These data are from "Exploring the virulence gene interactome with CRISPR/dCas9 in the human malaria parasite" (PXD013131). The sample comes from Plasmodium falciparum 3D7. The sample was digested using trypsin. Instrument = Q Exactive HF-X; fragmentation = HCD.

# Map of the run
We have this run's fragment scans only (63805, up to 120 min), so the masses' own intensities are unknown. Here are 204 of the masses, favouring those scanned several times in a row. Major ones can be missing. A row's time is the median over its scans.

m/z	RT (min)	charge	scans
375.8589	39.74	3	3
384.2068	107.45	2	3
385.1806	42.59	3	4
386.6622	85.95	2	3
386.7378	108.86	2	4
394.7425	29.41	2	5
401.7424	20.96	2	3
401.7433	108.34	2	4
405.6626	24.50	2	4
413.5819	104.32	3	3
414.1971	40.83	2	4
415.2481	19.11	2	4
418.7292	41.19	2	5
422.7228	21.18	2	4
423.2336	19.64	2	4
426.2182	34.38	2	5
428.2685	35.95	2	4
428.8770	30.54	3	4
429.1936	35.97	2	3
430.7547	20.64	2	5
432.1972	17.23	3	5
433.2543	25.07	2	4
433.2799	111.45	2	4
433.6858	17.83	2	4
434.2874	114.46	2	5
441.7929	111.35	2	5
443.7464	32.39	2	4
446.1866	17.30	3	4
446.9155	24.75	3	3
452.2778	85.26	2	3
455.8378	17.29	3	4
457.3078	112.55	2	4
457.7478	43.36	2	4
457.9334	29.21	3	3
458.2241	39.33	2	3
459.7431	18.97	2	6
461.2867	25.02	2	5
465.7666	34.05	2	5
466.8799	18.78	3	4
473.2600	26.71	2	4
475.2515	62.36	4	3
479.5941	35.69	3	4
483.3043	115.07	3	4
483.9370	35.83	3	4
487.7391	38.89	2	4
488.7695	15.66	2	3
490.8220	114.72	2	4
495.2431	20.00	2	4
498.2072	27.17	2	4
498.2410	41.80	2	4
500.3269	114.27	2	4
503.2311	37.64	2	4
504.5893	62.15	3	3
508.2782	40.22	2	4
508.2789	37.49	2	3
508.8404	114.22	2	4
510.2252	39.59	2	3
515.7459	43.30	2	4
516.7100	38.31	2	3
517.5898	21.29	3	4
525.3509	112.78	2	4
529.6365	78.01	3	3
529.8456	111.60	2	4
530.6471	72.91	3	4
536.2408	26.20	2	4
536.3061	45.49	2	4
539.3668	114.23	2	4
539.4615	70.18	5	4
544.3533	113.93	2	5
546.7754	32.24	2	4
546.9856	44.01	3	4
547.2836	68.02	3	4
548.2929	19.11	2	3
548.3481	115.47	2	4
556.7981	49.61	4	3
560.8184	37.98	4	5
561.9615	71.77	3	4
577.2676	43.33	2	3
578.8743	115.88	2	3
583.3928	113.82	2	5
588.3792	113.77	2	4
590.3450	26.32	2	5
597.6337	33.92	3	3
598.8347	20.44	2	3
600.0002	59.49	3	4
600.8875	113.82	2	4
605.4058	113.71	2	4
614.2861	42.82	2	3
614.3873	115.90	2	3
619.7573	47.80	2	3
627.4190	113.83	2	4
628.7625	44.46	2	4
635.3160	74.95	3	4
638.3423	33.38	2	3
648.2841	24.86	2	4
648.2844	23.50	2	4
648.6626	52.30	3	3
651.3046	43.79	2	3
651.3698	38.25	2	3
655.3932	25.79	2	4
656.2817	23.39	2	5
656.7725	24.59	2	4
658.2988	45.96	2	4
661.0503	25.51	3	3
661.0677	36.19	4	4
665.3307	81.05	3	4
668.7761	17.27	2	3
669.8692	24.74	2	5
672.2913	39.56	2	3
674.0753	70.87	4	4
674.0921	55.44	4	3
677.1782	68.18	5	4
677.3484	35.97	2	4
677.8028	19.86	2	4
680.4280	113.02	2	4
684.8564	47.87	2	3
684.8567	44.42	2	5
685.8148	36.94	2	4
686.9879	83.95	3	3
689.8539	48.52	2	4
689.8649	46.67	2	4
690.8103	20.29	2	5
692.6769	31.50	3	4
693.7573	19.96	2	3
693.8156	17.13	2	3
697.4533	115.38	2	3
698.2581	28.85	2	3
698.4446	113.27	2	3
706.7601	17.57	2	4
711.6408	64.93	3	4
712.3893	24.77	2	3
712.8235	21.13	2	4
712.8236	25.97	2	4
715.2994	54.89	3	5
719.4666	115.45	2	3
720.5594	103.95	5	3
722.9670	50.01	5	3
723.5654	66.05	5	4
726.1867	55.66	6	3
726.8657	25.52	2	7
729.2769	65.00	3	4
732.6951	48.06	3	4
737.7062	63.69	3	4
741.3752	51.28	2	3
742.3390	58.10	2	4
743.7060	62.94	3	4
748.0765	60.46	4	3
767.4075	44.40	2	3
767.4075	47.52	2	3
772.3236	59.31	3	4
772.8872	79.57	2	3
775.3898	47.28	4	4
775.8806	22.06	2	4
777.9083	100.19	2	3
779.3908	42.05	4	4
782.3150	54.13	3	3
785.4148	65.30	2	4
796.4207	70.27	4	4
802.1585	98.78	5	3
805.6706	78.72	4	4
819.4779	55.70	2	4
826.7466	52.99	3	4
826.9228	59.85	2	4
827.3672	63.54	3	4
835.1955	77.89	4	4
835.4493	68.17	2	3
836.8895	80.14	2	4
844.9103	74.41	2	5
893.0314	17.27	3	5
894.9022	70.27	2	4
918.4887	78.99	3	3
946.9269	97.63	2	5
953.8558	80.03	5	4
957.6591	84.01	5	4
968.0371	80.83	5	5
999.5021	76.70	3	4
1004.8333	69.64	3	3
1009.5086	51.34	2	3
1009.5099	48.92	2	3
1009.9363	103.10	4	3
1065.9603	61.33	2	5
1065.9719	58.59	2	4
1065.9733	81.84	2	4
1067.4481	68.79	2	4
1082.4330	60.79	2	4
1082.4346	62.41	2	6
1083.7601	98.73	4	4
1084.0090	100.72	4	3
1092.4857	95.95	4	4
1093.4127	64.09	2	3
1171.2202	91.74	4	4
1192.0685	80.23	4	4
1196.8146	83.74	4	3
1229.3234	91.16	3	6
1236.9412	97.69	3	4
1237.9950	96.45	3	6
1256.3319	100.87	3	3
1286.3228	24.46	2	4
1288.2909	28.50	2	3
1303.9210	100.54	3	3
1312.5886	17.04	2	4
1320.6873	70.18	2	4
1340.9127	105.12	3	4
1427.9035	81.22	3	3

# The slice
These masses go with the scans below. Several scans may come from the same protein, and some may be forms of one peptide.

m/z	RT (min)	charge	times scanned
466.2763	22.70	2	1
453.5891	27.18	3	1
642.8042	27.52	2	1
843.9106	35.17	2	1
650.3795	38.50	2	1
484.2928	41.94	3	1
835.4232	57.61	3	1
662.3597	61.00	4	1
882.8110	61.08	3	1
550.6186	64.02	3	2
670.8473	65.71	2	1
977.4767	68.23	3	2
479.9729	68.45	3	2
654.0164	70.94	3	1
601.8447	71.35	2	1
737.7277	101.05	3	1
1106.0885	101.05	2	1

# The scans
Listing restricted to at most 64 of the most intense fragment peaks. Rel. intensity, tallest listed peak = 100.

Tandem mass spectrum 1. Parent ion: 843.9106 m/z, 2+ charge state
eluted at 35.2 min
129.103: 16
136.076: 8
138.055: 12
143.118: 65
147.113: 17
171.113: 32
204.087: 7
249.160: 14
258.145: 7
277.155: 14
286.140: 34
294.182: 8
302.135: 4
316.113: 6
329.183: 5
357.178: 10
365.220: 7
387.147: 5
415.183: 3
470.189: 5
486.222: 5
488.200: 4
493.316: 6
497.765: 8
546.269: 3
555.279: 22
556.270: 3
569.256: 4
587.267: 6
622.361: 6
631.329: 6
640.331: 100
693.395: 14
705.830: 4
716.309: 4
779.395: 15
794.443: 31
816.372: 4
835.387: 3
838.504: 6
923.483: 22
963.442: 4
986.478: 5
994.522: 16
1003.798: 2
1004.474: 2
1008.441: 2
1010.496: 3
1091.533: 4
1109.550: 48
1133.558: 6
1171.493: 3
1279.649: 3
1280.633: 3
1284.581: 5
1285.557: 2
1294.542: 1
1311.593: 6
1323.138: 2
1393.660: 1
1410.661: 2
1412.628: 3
Possible sequences:
  YLVDADHNNELQQK	90%
From: Importin-7, putative (PF3D7_0706000, C0H4L1)
Matched peaks: 147.11 y1, 129.10 y1-H2O, 277.16 b2, 249.16 a2, 136.08 immonium Y, 258.15 y2-NH3, 1311.59 y11, 1284.58 b11, 705.83 y12(2+), 1171.49 b10, 835.39 prec-NH3(2+), 1412.63 b12, 1010.50 y8, 1410.66 y12, 1393.66 y12-NH3, 1294.54 y11-NH3

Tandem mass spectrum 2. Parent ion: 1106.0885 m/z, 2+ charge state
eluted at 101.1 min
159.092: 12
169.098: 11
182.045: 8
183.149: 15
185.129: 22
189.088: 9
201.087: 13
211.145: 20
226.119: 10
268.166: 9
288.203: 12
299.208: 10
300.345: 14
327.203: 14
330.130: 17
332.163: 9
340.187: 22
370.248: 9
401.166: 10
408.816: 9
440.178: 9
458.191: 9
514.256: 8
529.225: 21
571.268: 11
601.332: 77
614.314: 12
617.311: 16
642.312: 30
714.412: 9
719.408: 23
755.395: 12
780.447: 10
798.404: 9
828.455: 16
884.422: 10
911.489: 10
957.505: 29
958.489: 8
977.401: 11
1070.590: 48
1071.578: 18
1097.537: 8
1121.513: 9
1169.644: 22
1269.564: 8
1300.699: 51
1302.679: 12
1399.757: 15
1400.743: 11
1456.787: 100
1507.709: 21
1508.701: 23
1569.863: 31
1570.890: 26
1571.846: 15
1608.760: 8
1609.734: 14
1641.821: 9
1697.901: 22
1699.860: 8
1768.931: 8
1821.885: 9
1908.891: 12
Possible sequences:
  IAEEAGAIGVMVLENIPSELR	99%
From: Pyridoxal 5'-phosphate synthase subunit Pdx1 (pdx1, C6KT50)
Matched peaks: 1456.79 y13, 601.33 y5, 1300.70 y11, 1070.59 y9, 1569.86 y14, 642.31 b7, 957.51 y8, 1169.64 y10, 185.13 b2, 1697.90 y16, 211.15 internal-IP, 330.13 internal-AEE, 828.46 y7, 1399.76 y12, 183.15 internal-IP-CO, 201.09 internal-AE, 614.31 a7, 288.20 y2, 755.40 b8, 571.27 b6, 401.17 internal-AEEA, 911.49 b10, 714.41 y6, 514.26 b5, 1768.93 y17

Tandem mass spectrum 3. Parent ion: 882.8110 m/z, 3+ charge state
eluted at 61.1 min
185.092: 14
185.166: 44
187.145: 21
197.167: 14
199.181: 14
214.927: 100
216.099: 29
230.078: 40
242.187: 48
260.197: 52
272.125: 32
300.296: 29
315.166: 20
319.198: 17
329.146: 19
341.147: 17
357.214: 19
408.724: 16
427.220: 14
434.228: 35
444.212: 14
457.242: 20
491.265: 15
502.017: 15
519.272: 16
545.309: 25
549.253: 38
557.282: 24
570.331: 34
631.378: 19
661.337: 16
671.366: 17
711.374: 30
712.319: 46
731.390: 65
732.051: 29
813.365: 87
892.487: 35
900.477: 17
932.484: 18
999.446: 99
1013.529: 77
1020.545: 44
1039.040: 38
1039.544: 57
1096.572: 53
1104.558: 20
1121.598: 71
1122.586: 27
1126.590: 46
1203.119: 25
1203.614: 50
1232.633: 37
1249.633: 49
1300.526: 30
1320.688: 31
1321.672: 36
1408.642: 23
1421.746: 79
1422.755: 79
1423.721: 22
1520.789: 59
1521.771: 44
Possible sequences:
  LKDNVTLDNIVTAQTQNFNKEIK	99%
From: Importin-7, putative (PF3D7_0706000, C0H4L1)
Matched peaks: 1422.76 y12+i, 1421.75 y12, 1013.53 b9, 1121.60 y9, 1520.79 y13, 1039.54 y18(2+)+i, 260.20 y2, 1203.61 y21(2+)+i, 242.19 b2, 1020.55 y8, 1039.04 y18(2+), 1232.63 y10-NH3, 892.49 y7, 570.33 b5, 1320.69 y11, 711.37 y12(2+), 1203.12 y21(2+), 1104.56 y9-NH3, 457.24 internal-KDNV, 315.17 internal-NVT, 357.21 b3, 329.15 internal-DNV, 631.38 y5, 671.37 b6, 444.21 internal-TLDN

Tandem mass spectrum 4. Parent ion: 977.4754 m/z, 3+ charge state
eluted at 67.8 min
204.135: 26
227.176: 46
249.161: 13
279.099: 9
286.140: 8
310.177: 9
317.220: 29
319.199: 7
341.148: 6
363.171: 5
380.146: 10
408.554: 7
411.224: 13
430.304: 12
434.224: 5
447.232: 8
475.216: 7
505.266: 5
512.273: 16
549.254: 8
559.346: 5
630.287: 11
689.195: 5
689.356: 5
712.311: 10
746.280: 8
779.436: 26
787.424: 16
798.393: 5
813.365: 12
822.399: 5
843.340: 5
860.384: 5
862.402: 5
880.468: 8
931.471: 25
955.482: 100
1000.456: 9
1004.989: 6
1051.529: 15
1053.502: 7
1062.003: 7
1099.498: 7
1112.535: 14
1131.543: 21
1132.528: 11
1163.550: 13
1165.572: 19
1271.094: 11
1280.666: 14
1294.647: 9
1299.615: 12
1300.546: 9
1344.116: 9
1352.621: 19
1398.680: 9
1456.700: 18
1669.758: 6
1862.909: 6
Possible sequences:
  ILYDTTTNFYNKYQNTYNNEILGK	99%
From: Importin-7, putative (PF3D7_0706000, C0H4L1)
Matched peaks: 227.18 b2, 317.22 y3, 204.14 y2, 931.47 y15(2+), 1352.62 y22(2+), 1165.57 y10, 1456.70 y12, 787.42 y7, 1051.53 y9, 1112.54 y18(2+), 430.30 y4, 1271.09 y21(2+), 380.15 internal-YDT, 1344.12 y22-NH3(2+), 1053.50 y17-NH3(2+), 1062.00 y17(2+), 1004.99 y16(2+), 689.36 b6-H2O, 505.27 b4, 559.35 y5

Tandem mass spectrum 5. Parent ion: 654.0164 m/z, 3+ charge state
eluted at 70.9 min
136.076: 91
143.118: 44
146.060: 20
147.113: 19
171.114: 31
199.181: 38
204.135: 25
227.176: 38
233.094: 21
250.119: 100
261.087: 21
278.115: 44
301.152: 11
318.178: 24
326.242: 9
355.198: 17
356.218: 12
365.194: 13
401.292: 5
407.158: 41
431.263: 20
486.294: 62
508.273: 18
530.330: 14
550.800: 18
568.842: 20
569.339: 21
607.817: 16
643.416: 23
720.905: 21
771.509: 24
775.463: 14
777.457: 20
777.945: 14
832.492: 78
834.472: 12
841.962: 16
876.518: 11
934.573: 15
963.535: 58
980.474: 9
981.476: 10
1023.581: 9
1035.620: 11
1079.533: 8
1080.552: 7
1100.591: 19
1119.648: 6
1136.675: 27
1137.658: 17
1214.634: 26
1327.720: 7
Possible sequences:
  NYEIILNHMGSSSLLIR	99%
From: Importin-7, putative (PF3D7_0706000, C0H4L1)
Matched peaks: 250.12 a2, 136.08 immonium Y, 832.49 y8, 963.54 y9, 278.12 b2, 407.16 b3, 227.18 internal-II, 199.18 internal-II-CO, 1214.63 y11, 720.91 y13(2+), 261.09 b2-NH3, 1100.59 y10, 550.80 y10(2+), 841.96 y15(2+), 607.82 y11(2+), 775.46 y7, 365.19 internal-LNH, 356.22 internal-EII, 1327.72 y12, 401.29 y3

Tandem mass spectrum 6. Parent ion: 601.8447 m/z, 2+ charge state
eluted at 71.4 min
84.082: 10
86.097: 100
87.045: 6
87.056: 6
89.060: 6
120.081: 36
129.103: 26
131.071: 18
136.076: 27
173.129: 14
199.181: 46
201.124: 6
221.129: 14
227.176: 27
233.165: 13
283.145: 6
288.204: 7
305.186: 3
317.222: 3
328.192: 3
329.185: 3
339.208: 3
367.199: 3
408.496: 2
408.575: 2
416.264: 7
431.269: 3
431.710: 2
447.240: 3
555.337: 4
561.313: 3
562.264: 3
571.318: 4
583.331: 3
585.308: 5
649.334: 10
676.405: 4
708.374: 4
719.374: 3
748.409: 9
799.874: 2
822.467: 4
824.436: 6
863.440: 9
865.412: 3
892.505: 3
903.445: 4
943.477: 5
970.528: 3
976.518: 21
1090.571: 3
Possible sequences:
  ILLDVSMNLGK	99%
From: Pyridoxal 5'-phosphate synthase subunit Pdx1 (pdx1, C6KT50)
Matched peaks: 86.10 immonium L/I, 199.18 a2, 227.18 b2, 129.10 y1-H2O, 976.52 y9, 84.08 immonium K-NH3, 649.33 y6, 863.44 y8, 748.41 y7, 87.06 immonium N, 328.19 internal-LDV, 431.27 y4, 317.22 y3

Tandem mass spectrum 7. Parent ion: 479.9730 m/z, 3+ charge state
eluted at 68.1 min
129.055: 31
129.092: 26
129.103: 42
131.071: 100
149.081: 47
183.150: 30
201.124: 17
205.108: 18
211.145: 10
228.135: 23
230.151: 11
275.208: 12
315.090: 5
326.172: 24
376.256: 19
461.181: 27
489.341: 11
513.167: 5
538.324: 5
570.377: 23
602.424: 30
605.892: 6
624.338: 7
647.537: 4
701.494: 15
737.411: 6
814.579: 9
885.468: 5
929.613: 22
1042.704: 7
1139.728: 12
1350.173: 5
Possible sequences:
  INAPIDLVLLTKK	99%
From: Pyridoxal 5'-phosphate synthase subunit Pdx1 (pdx1, C6KT50)
Matched peaks: 129.10 y1-H2O, 602.42 y5, 326.17 internal-PID, 228.14 b2, 570.38 y10(2+), 929.61 y8, 376.26 y3, 701.49 y6, 275.21 y2, 489.34 y4, 814.58 y7, 624.34 b6, 605.89 y11(2+), 538.32 internal-PIDLV

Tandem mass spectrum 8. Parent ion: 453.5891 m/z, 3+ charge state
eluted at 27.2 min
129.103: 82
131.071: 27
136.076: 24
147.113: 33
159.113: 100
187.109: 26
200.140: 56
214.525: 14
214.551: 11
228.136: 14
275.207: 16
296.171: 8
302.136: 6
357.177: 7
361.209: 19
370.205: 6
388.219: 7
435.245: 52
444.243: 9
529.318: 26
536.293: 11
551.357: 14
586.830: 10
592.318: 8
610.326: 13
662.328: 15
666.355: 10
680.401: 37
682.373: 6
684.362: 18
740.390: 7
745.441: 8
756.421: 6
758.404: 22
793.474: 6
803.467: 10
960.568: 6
Possible sequences:
  SVDPSKVEEIKK	99%
From: Pyridoxal 5'-phosphate synthase subunit Pdx1 (pdx1, C6KT50)
Matched peaks: 159.11 a2, 129.10 y1-H2O, 147.11 y1, 187.11 b2, 529.32 y9(2+), 275.21 y2, 586.83 y10(2+), 444.24 internal-SKVE, 745.44 y6, 302.14 b3, 960.57 y8

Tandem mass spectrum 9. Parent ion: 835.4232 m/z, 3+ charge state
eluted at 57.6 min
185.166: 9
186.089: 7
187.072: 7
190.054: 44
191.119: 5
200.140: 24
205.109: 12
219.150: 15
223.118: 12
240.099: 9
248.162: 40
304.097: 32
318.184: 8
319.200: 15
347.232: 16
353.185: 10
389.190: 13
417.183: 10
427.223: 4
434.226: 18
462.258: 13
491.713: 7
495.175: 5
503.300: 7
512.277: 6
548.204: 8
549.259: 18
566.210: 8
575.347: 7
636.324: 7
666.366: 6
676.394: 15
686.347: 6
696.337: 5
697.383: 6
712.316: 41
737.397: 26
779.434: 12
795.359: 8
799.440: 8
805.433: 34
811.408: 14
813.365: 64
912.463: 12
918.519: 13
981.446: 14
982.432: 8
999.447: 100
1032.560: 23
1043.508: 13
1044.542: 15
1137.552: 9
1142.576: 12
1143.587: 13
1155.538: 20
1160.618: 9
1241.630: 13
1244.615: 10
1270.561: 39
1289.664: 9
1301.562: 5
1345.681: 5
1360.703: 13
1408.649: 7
Possible sequences:
  [+42.0106]-M[+15.9949]NINEKDKLAEQNLETLDVTK	99%
From: protein-synthesizing GTPase (PF3D7_1410600, Q8ILY9)
Matched peaks: 190.05 b1, 248.16 y2, 805.43 y7, 304.10 b2, 737.40 y13(2+), 1032.56 y9, 347.23 y3, 676.39 y6, 1044.54 y18(2+), 462.26 y4, 918.52 y8, 389.19 a3, 1360.70 y12, 1143.59 y10-NH3, 223.12 y4-NH3(2+), 417.18 b3, 353.19 b3-CH4SO, 1289.66 y11, 240.10 b2-CH4SO, 1160.62 y10, 575.35 y5, 636.32 y11-H2O(2+)

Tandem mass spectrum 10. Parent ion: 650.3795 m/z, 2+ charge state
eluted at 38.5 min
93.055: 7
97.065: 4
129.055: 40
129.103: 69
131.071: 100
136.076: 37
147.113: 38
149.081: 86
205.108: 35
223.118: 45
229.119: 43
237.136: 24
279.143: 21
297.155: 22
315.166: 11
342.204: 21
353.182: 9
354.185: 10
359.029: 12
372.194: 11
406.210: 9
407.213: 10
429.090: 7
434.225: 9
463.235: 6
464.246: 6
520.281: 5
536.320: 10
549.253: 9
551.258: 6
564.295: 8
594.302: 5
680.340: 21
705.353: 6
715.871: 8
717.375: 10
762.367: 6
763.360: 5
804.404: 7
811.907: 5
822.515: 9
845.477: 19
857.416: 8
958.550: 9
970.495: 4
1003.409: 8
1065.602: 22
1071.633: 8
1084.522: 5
Possible sequences:
  VELIKEEQALK	99%
From: protein-synthesizing GTPase (PF3D7_1410600, Q8ILY9)
Matched peaks: 129.10 y1-H2O, 229.12 b2, 147.11 y1, 342.20 b3, 845.48 y7, 536.32 y9(2+), 717.38 y6, 958.55 y8, 1071.63 y9

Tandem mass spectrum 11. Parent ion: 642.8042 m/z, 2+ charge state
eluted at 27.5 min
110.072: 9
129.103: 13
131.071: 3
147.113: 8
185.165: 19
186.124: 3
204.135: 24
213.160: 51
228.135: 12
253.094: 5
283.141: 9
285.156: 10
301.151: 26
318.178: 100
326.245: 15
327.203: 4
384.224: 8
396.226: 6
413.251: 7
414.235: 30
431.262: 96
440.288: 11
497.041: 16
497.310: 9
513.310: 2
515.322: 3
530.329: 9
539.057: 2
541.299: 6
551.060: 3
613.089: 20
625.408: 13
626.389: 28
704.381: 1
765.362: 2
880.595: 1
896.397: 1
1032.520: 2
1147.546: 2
Possible sequences:
  HDEAQALMNQK	90%
From: Importin-7, putative (PF3D7_0706000, C0H4L1)
Matched peaks: 129.10 y1-H2O, 110.07 immonium H, 147.11 y1, 253.09 b2, 765.36 b7, 1032.52 y9, 1147.55 y10, 896.40 b8, 704.38 y6

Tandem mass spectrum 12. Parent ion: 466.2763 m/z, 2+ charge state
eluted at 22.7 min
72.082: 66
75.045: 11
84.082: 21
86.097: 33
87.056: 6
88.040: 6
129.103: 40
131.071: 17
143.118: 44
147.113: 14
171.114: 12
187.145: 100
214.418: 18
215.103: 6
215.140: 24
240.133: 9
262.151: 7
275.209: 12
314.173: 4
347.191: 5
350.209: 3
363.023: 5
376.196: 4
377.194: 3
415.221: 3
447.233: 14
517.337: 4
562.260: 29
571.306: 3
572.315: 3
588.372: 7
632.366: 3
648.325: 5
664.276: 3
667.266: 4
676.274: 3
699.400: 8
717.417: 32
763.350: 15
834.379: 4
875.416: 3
Possible sequences:
  TIEALEKK	99%
From: Importin-7, putative (PF3D7_0706000, C0H4L1)
Matched peaks: 187.15 a2, 129.10 y1-H2O, 86.10 immonium L/I, 717.42 y6, 215.14 b2, 84.08 immonium K-NH3, 147.11 y1, 275.21 y2, 699.40 y6-H2O, 588.37 y5, 517.34 y4, 314.17 internal-IEA, 415.22 b4, 350.21 y6-H2O(2+)

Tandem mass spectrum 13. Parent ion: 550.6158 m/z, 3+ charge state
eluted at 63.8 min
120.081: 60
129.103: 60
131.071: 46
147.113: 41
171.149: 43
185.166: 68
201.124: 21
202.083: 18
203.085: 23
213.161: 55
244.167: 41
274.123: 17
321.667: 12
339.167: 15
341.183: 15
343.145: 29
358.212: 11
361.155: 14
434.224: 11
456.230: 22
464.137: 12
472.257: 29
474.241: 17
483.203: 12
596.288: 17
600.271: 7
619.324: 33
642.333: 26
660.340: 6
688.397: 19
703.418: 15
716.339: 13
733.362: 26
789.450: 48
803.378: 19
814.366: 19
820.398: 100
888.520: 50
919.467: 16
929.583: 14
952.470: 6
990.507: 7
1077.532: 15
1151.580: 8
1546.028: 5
Possible sequences:
  MAASIVSAVSNFNNPK	99%
From: Pyridoxal 5'-phosphate synthase subunit Pdx1 (pdx1, C6KT50)
Matched peaks: 820.40 y7, 185.17 internal-IV-CO, 120.08 immonium F, 129.10 y1-H2O, 213.16 internal-IV, 147.11 y1, 244.17 y2, 619.32 y5, 472.26 y4, 343.15 b4-H2O, 642.33 b7-H2O, 733.36 y6, 203.09 b2, 456.23 b5-H2O, 201.12 internal-SI, 803.38 y7-NH3, 202.08 internal-SN, 474.24 b5, 274.12 b3, 919.47 y8, 341.18 y3-NH3, 1077.53 y10, 361.16 b4, 716.34 y6-NH3, 358.21 y3, 990.51 y9, 660.34 b7

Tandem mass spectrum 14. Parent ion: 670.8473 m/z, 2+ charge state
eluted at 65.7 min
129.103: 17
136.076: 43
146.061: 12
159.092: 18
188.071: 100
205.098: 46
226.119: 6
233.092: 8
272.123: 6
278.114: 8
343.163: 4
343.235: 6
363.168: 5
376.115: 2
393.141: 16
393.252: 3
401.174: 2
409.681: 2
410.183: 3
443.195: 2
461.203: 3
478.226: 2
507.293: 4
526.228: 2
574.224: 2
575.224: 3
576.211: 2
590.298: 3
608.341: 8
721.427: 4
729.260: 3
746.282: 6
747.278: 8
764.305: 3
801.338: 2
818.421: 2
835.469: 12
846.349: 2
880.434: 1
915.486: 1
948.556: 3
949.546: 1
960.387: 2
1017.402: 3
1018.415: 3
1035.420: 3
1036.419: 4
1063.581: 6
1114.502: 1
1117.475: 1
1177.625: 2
Possible sequences:
  YNDINITNFVK	99%
From: Uncharacterized protein (PF3D7_1128900, A0A143ZYW1)
Matched peaks: 136.08 immonium Y, 129.10 y1-H2O, 393.14 b3, 835.47 y7, 278.11 b2, 608.34 y5, 1063.58 y9, 363.17 internal-TNF, 343.16 internal-NDI, 721.43 y6, 507.29 y4, 948.56 y8, 393.25 y3, 376.12 b3-NH3, 1177.63 y10

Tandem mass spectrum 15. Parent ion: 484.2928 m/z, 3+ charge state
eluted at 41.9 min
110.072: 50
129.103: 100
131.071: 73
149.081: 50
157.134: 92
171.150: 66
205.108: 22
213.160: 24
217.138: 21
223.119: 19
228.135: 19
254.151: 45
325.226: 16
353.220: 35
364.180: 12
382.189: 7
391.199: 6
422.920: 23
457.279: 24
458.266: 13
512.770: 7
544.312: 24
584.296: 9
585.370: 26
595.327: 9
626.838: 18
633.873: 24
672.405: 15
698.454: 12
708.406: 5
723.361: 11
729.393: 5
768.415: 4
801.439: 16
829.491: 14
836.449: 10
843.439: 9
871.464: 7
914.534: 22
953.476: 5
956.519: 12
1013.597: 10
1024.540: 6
Possible sequences:
  ALPGVVIEKSPNVK	99%
From: 60S ribosomal protein L6, putative (PF3D7_1323100, Q8IE85)
Matched peaks: 129.10 y1-H2O, 157.13 a2, 254.15 internal-PGV, 353.22 internal-PGVV, 544.31 y5, 457.28 y4, 633.87 y12(2+), 422.92 y12(3+), 914.53 y8, 801.44 y7, 672.41 y6, 1013.60 y9

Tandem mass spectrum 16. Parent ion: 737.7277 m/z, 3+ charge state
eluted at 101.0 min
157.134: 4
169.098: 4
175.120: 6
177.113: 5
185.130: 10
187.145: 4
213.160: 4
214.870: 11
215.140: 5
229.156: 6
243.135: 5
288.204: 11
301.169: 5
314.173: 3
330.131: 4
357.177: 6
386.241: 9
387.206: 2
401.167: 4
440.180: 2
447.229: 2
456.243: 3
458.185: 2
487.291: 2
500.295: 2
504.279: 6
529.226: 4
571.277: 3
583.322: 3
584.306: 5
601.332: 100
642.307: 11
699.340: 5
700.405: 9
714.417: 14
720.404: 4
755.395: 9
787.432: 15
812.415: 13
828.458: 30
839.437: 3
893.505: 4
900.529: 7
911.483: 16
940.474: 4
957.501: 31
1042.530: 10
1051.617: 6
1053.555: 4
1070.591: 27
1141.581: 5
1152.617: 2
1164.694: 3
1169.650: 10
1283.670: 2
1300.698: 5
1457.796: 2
Same neutral mass as scan 2, in a different charge state and at about the same time. Shared peaks include that scan's y2, y5, y6, y7, y8, y9, y10 and y11.
Possible sequences:
  IAEEAGAIGVMVLENIPSELR	99%
From: Pyridoxal 5'-phosphate synthase subunit Pdx1 (pdx1, C6KT50)
Matched peaks: 601.33 y5, 957.50 y8, 828.46 y7, 1070.59 y9, 911.48 b10, 714.42 y6, 812.42 b9, 642.31 b7, 288.20 y2, 1169.65 y10, 1042.53 b11, 185.13 b2, 755.40 b8, 357.18 internal-LEN, 175.12 y1, 504.28 y4, 584.31 y5-NH3, 215.14 internal-LE-CO, 301.17 y5(2+), 1141.58 b12, 243.14 internal-LE, 1300.70 y11, 330.13 internal-AEE, 1053.56 y9-NH3, 157.13 a2, 940.47 y8-NH3, 213.16 internal-VL, 401.17 internal-AEEA, 456.24 internal-VLEN, 571.28 b6, 583.32 y5-H2O, 314.17 b3, 1283.67 y11-NH3, 387.21 internal-GVMV, 1152.62 y10-NH3

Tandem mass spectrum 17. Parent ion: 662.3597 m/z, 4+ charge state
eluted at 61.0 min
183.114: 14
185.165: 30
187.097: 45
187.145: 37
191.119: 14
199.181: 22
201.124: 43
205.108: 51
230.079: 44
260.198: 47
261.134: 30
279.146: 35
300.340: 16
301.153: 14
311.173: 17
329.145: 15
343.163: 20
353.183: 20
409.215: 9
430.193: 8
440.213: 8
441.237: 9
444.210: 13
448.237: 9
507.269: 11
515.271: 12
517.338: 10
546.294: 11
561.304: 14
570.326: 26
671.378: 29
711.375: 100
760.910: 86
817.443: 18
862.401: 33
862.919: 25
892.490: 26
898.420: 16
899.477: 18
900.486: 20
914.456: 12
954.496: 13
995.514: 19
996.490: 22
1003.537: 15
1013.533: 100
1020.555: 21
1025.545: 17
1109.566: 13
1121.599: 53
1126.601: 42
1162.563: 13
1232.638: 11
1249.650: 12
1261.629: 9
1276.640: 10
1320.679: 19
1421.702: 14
The same neutral mass as scan 3, at another charge and at about the same time. The peaks in common include scan 3's b6, b9, y2, y7, y8, y9, y11 and y12(2+).
Possible sequences:
  LKDNVTLDNIVTAQTQNFNKEIK	99%
From: Importin-7, putative (PF3D7_0706000, C0H4L1)
Matched peaks: 1013.53 b9, 711.38 y12(2+), 760.91 y13(2+), 1121.60 y9, 260.20 y2, 230.08 internal-DN, 201.12 internal-VT, 1126.60 b10, 671.38 b6, 570.33 b5, 892.49 y7, 996.49 b9-NH3, 1020.56 y8, 900.49 b8+i, 343.16 internal-LDN, 1320.68 y11, 995.51 b9-H2O, 899.48 b8, 817.44 y14(2+), 329.15 internal-DNV, 1003.54 y8-NH3, 301.15 internal-TAQ, 183.11 internal-VT-H2O, 561.30 y9(2+), 1109.57 b10-NH3, 444.21 internal-TLDN, 1249.65 y10, 1232.64 y10-NH3, 507.27 b9(2+), 517.34 y4, 441.24 b8-H2O(2+), 430.19 internal-DNVT

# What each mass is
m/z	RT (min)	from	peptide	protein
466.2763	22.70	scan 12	TIEALEKK	Importin-7, putative (C0H4L1)
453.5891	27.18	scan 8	SVDPSKVEEIKK	pdx1
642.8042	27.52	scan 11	HDEAQALMNQK	Importin-7, putative (C0H4L1)
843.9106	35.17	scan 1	YLVDADHNNELQQK	Importin-7, putative (C0H4L1)
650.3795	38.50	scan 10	VELIKEEQALK	protein-synthesizing GTPase (Q8ILY9)
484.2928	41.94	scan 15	ALPGVVIEKSPNVK	60S ribosomal protein L6, putative (Q8IE85)
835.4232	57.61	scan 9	[+42.0106]-M[+15.9949]NINEKDKLAEQNLETLDVTK	protein-synthesizing GTPase (Q8ILY9)
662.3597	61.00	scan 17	LKDNVTLDNIVTAQTQNFNKEIK	Importin-7, putative (C0H4L1)
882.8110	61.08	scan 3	LKDNVTLDNIVTAQTQNFNKEIK	Importin-7, putative (C0H4L1)
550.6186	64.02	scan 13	MAASIVSAVSNFNNPK	pdx1
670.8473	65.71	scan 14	YNDINITNFVK	Uncharacterized protein (A0A143ZYW1)
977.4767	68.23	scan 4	ILYDTTTNFYNKYQNTYNNEILGK	Importin-7, putative (C0H4L1)
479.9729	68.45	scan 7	INAPIDLVLLTKK	pdx1
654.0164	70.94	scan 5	NYEIILNHMGSSSLLIR	Importin-7, putative (C0H4L1)
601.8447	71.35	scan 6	ILLDVSMNLGK	pdx1
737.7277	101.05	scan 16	IAEEAGAIGVMVLENIPSELR	pdx1
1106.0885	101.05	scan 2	IAEEAGAIGVMVLENIPSELR	pdx1

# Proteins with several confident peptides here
- Scans 1, 3, 4, 5, 11, 12 and 17: 6 peptides of Importin-7, putative (PF3D7_0706000, C0H4L1). These scans cover residues 532-548, 927-937, 1098-1105, 1112-1134, 1186-1209 and 1212-1225 of its 1229 residues.
- Scans 2, 6, 7, 8, 13 and 16: 5 peptides of Pyridoxal 5'-phosphate synthase subunit Pdx1 (pdx1, C6KT50). These scans cover residues 35-55, 63-74, 191-203 and 249-275 of its 301 residues.
- Scans 9 and 10: 2 peptides of protein-synthesizing GTPase (PF3D7_1410600, Q8ILY9). These scans cover residues 1-21 and 186-196 of its 465 residues.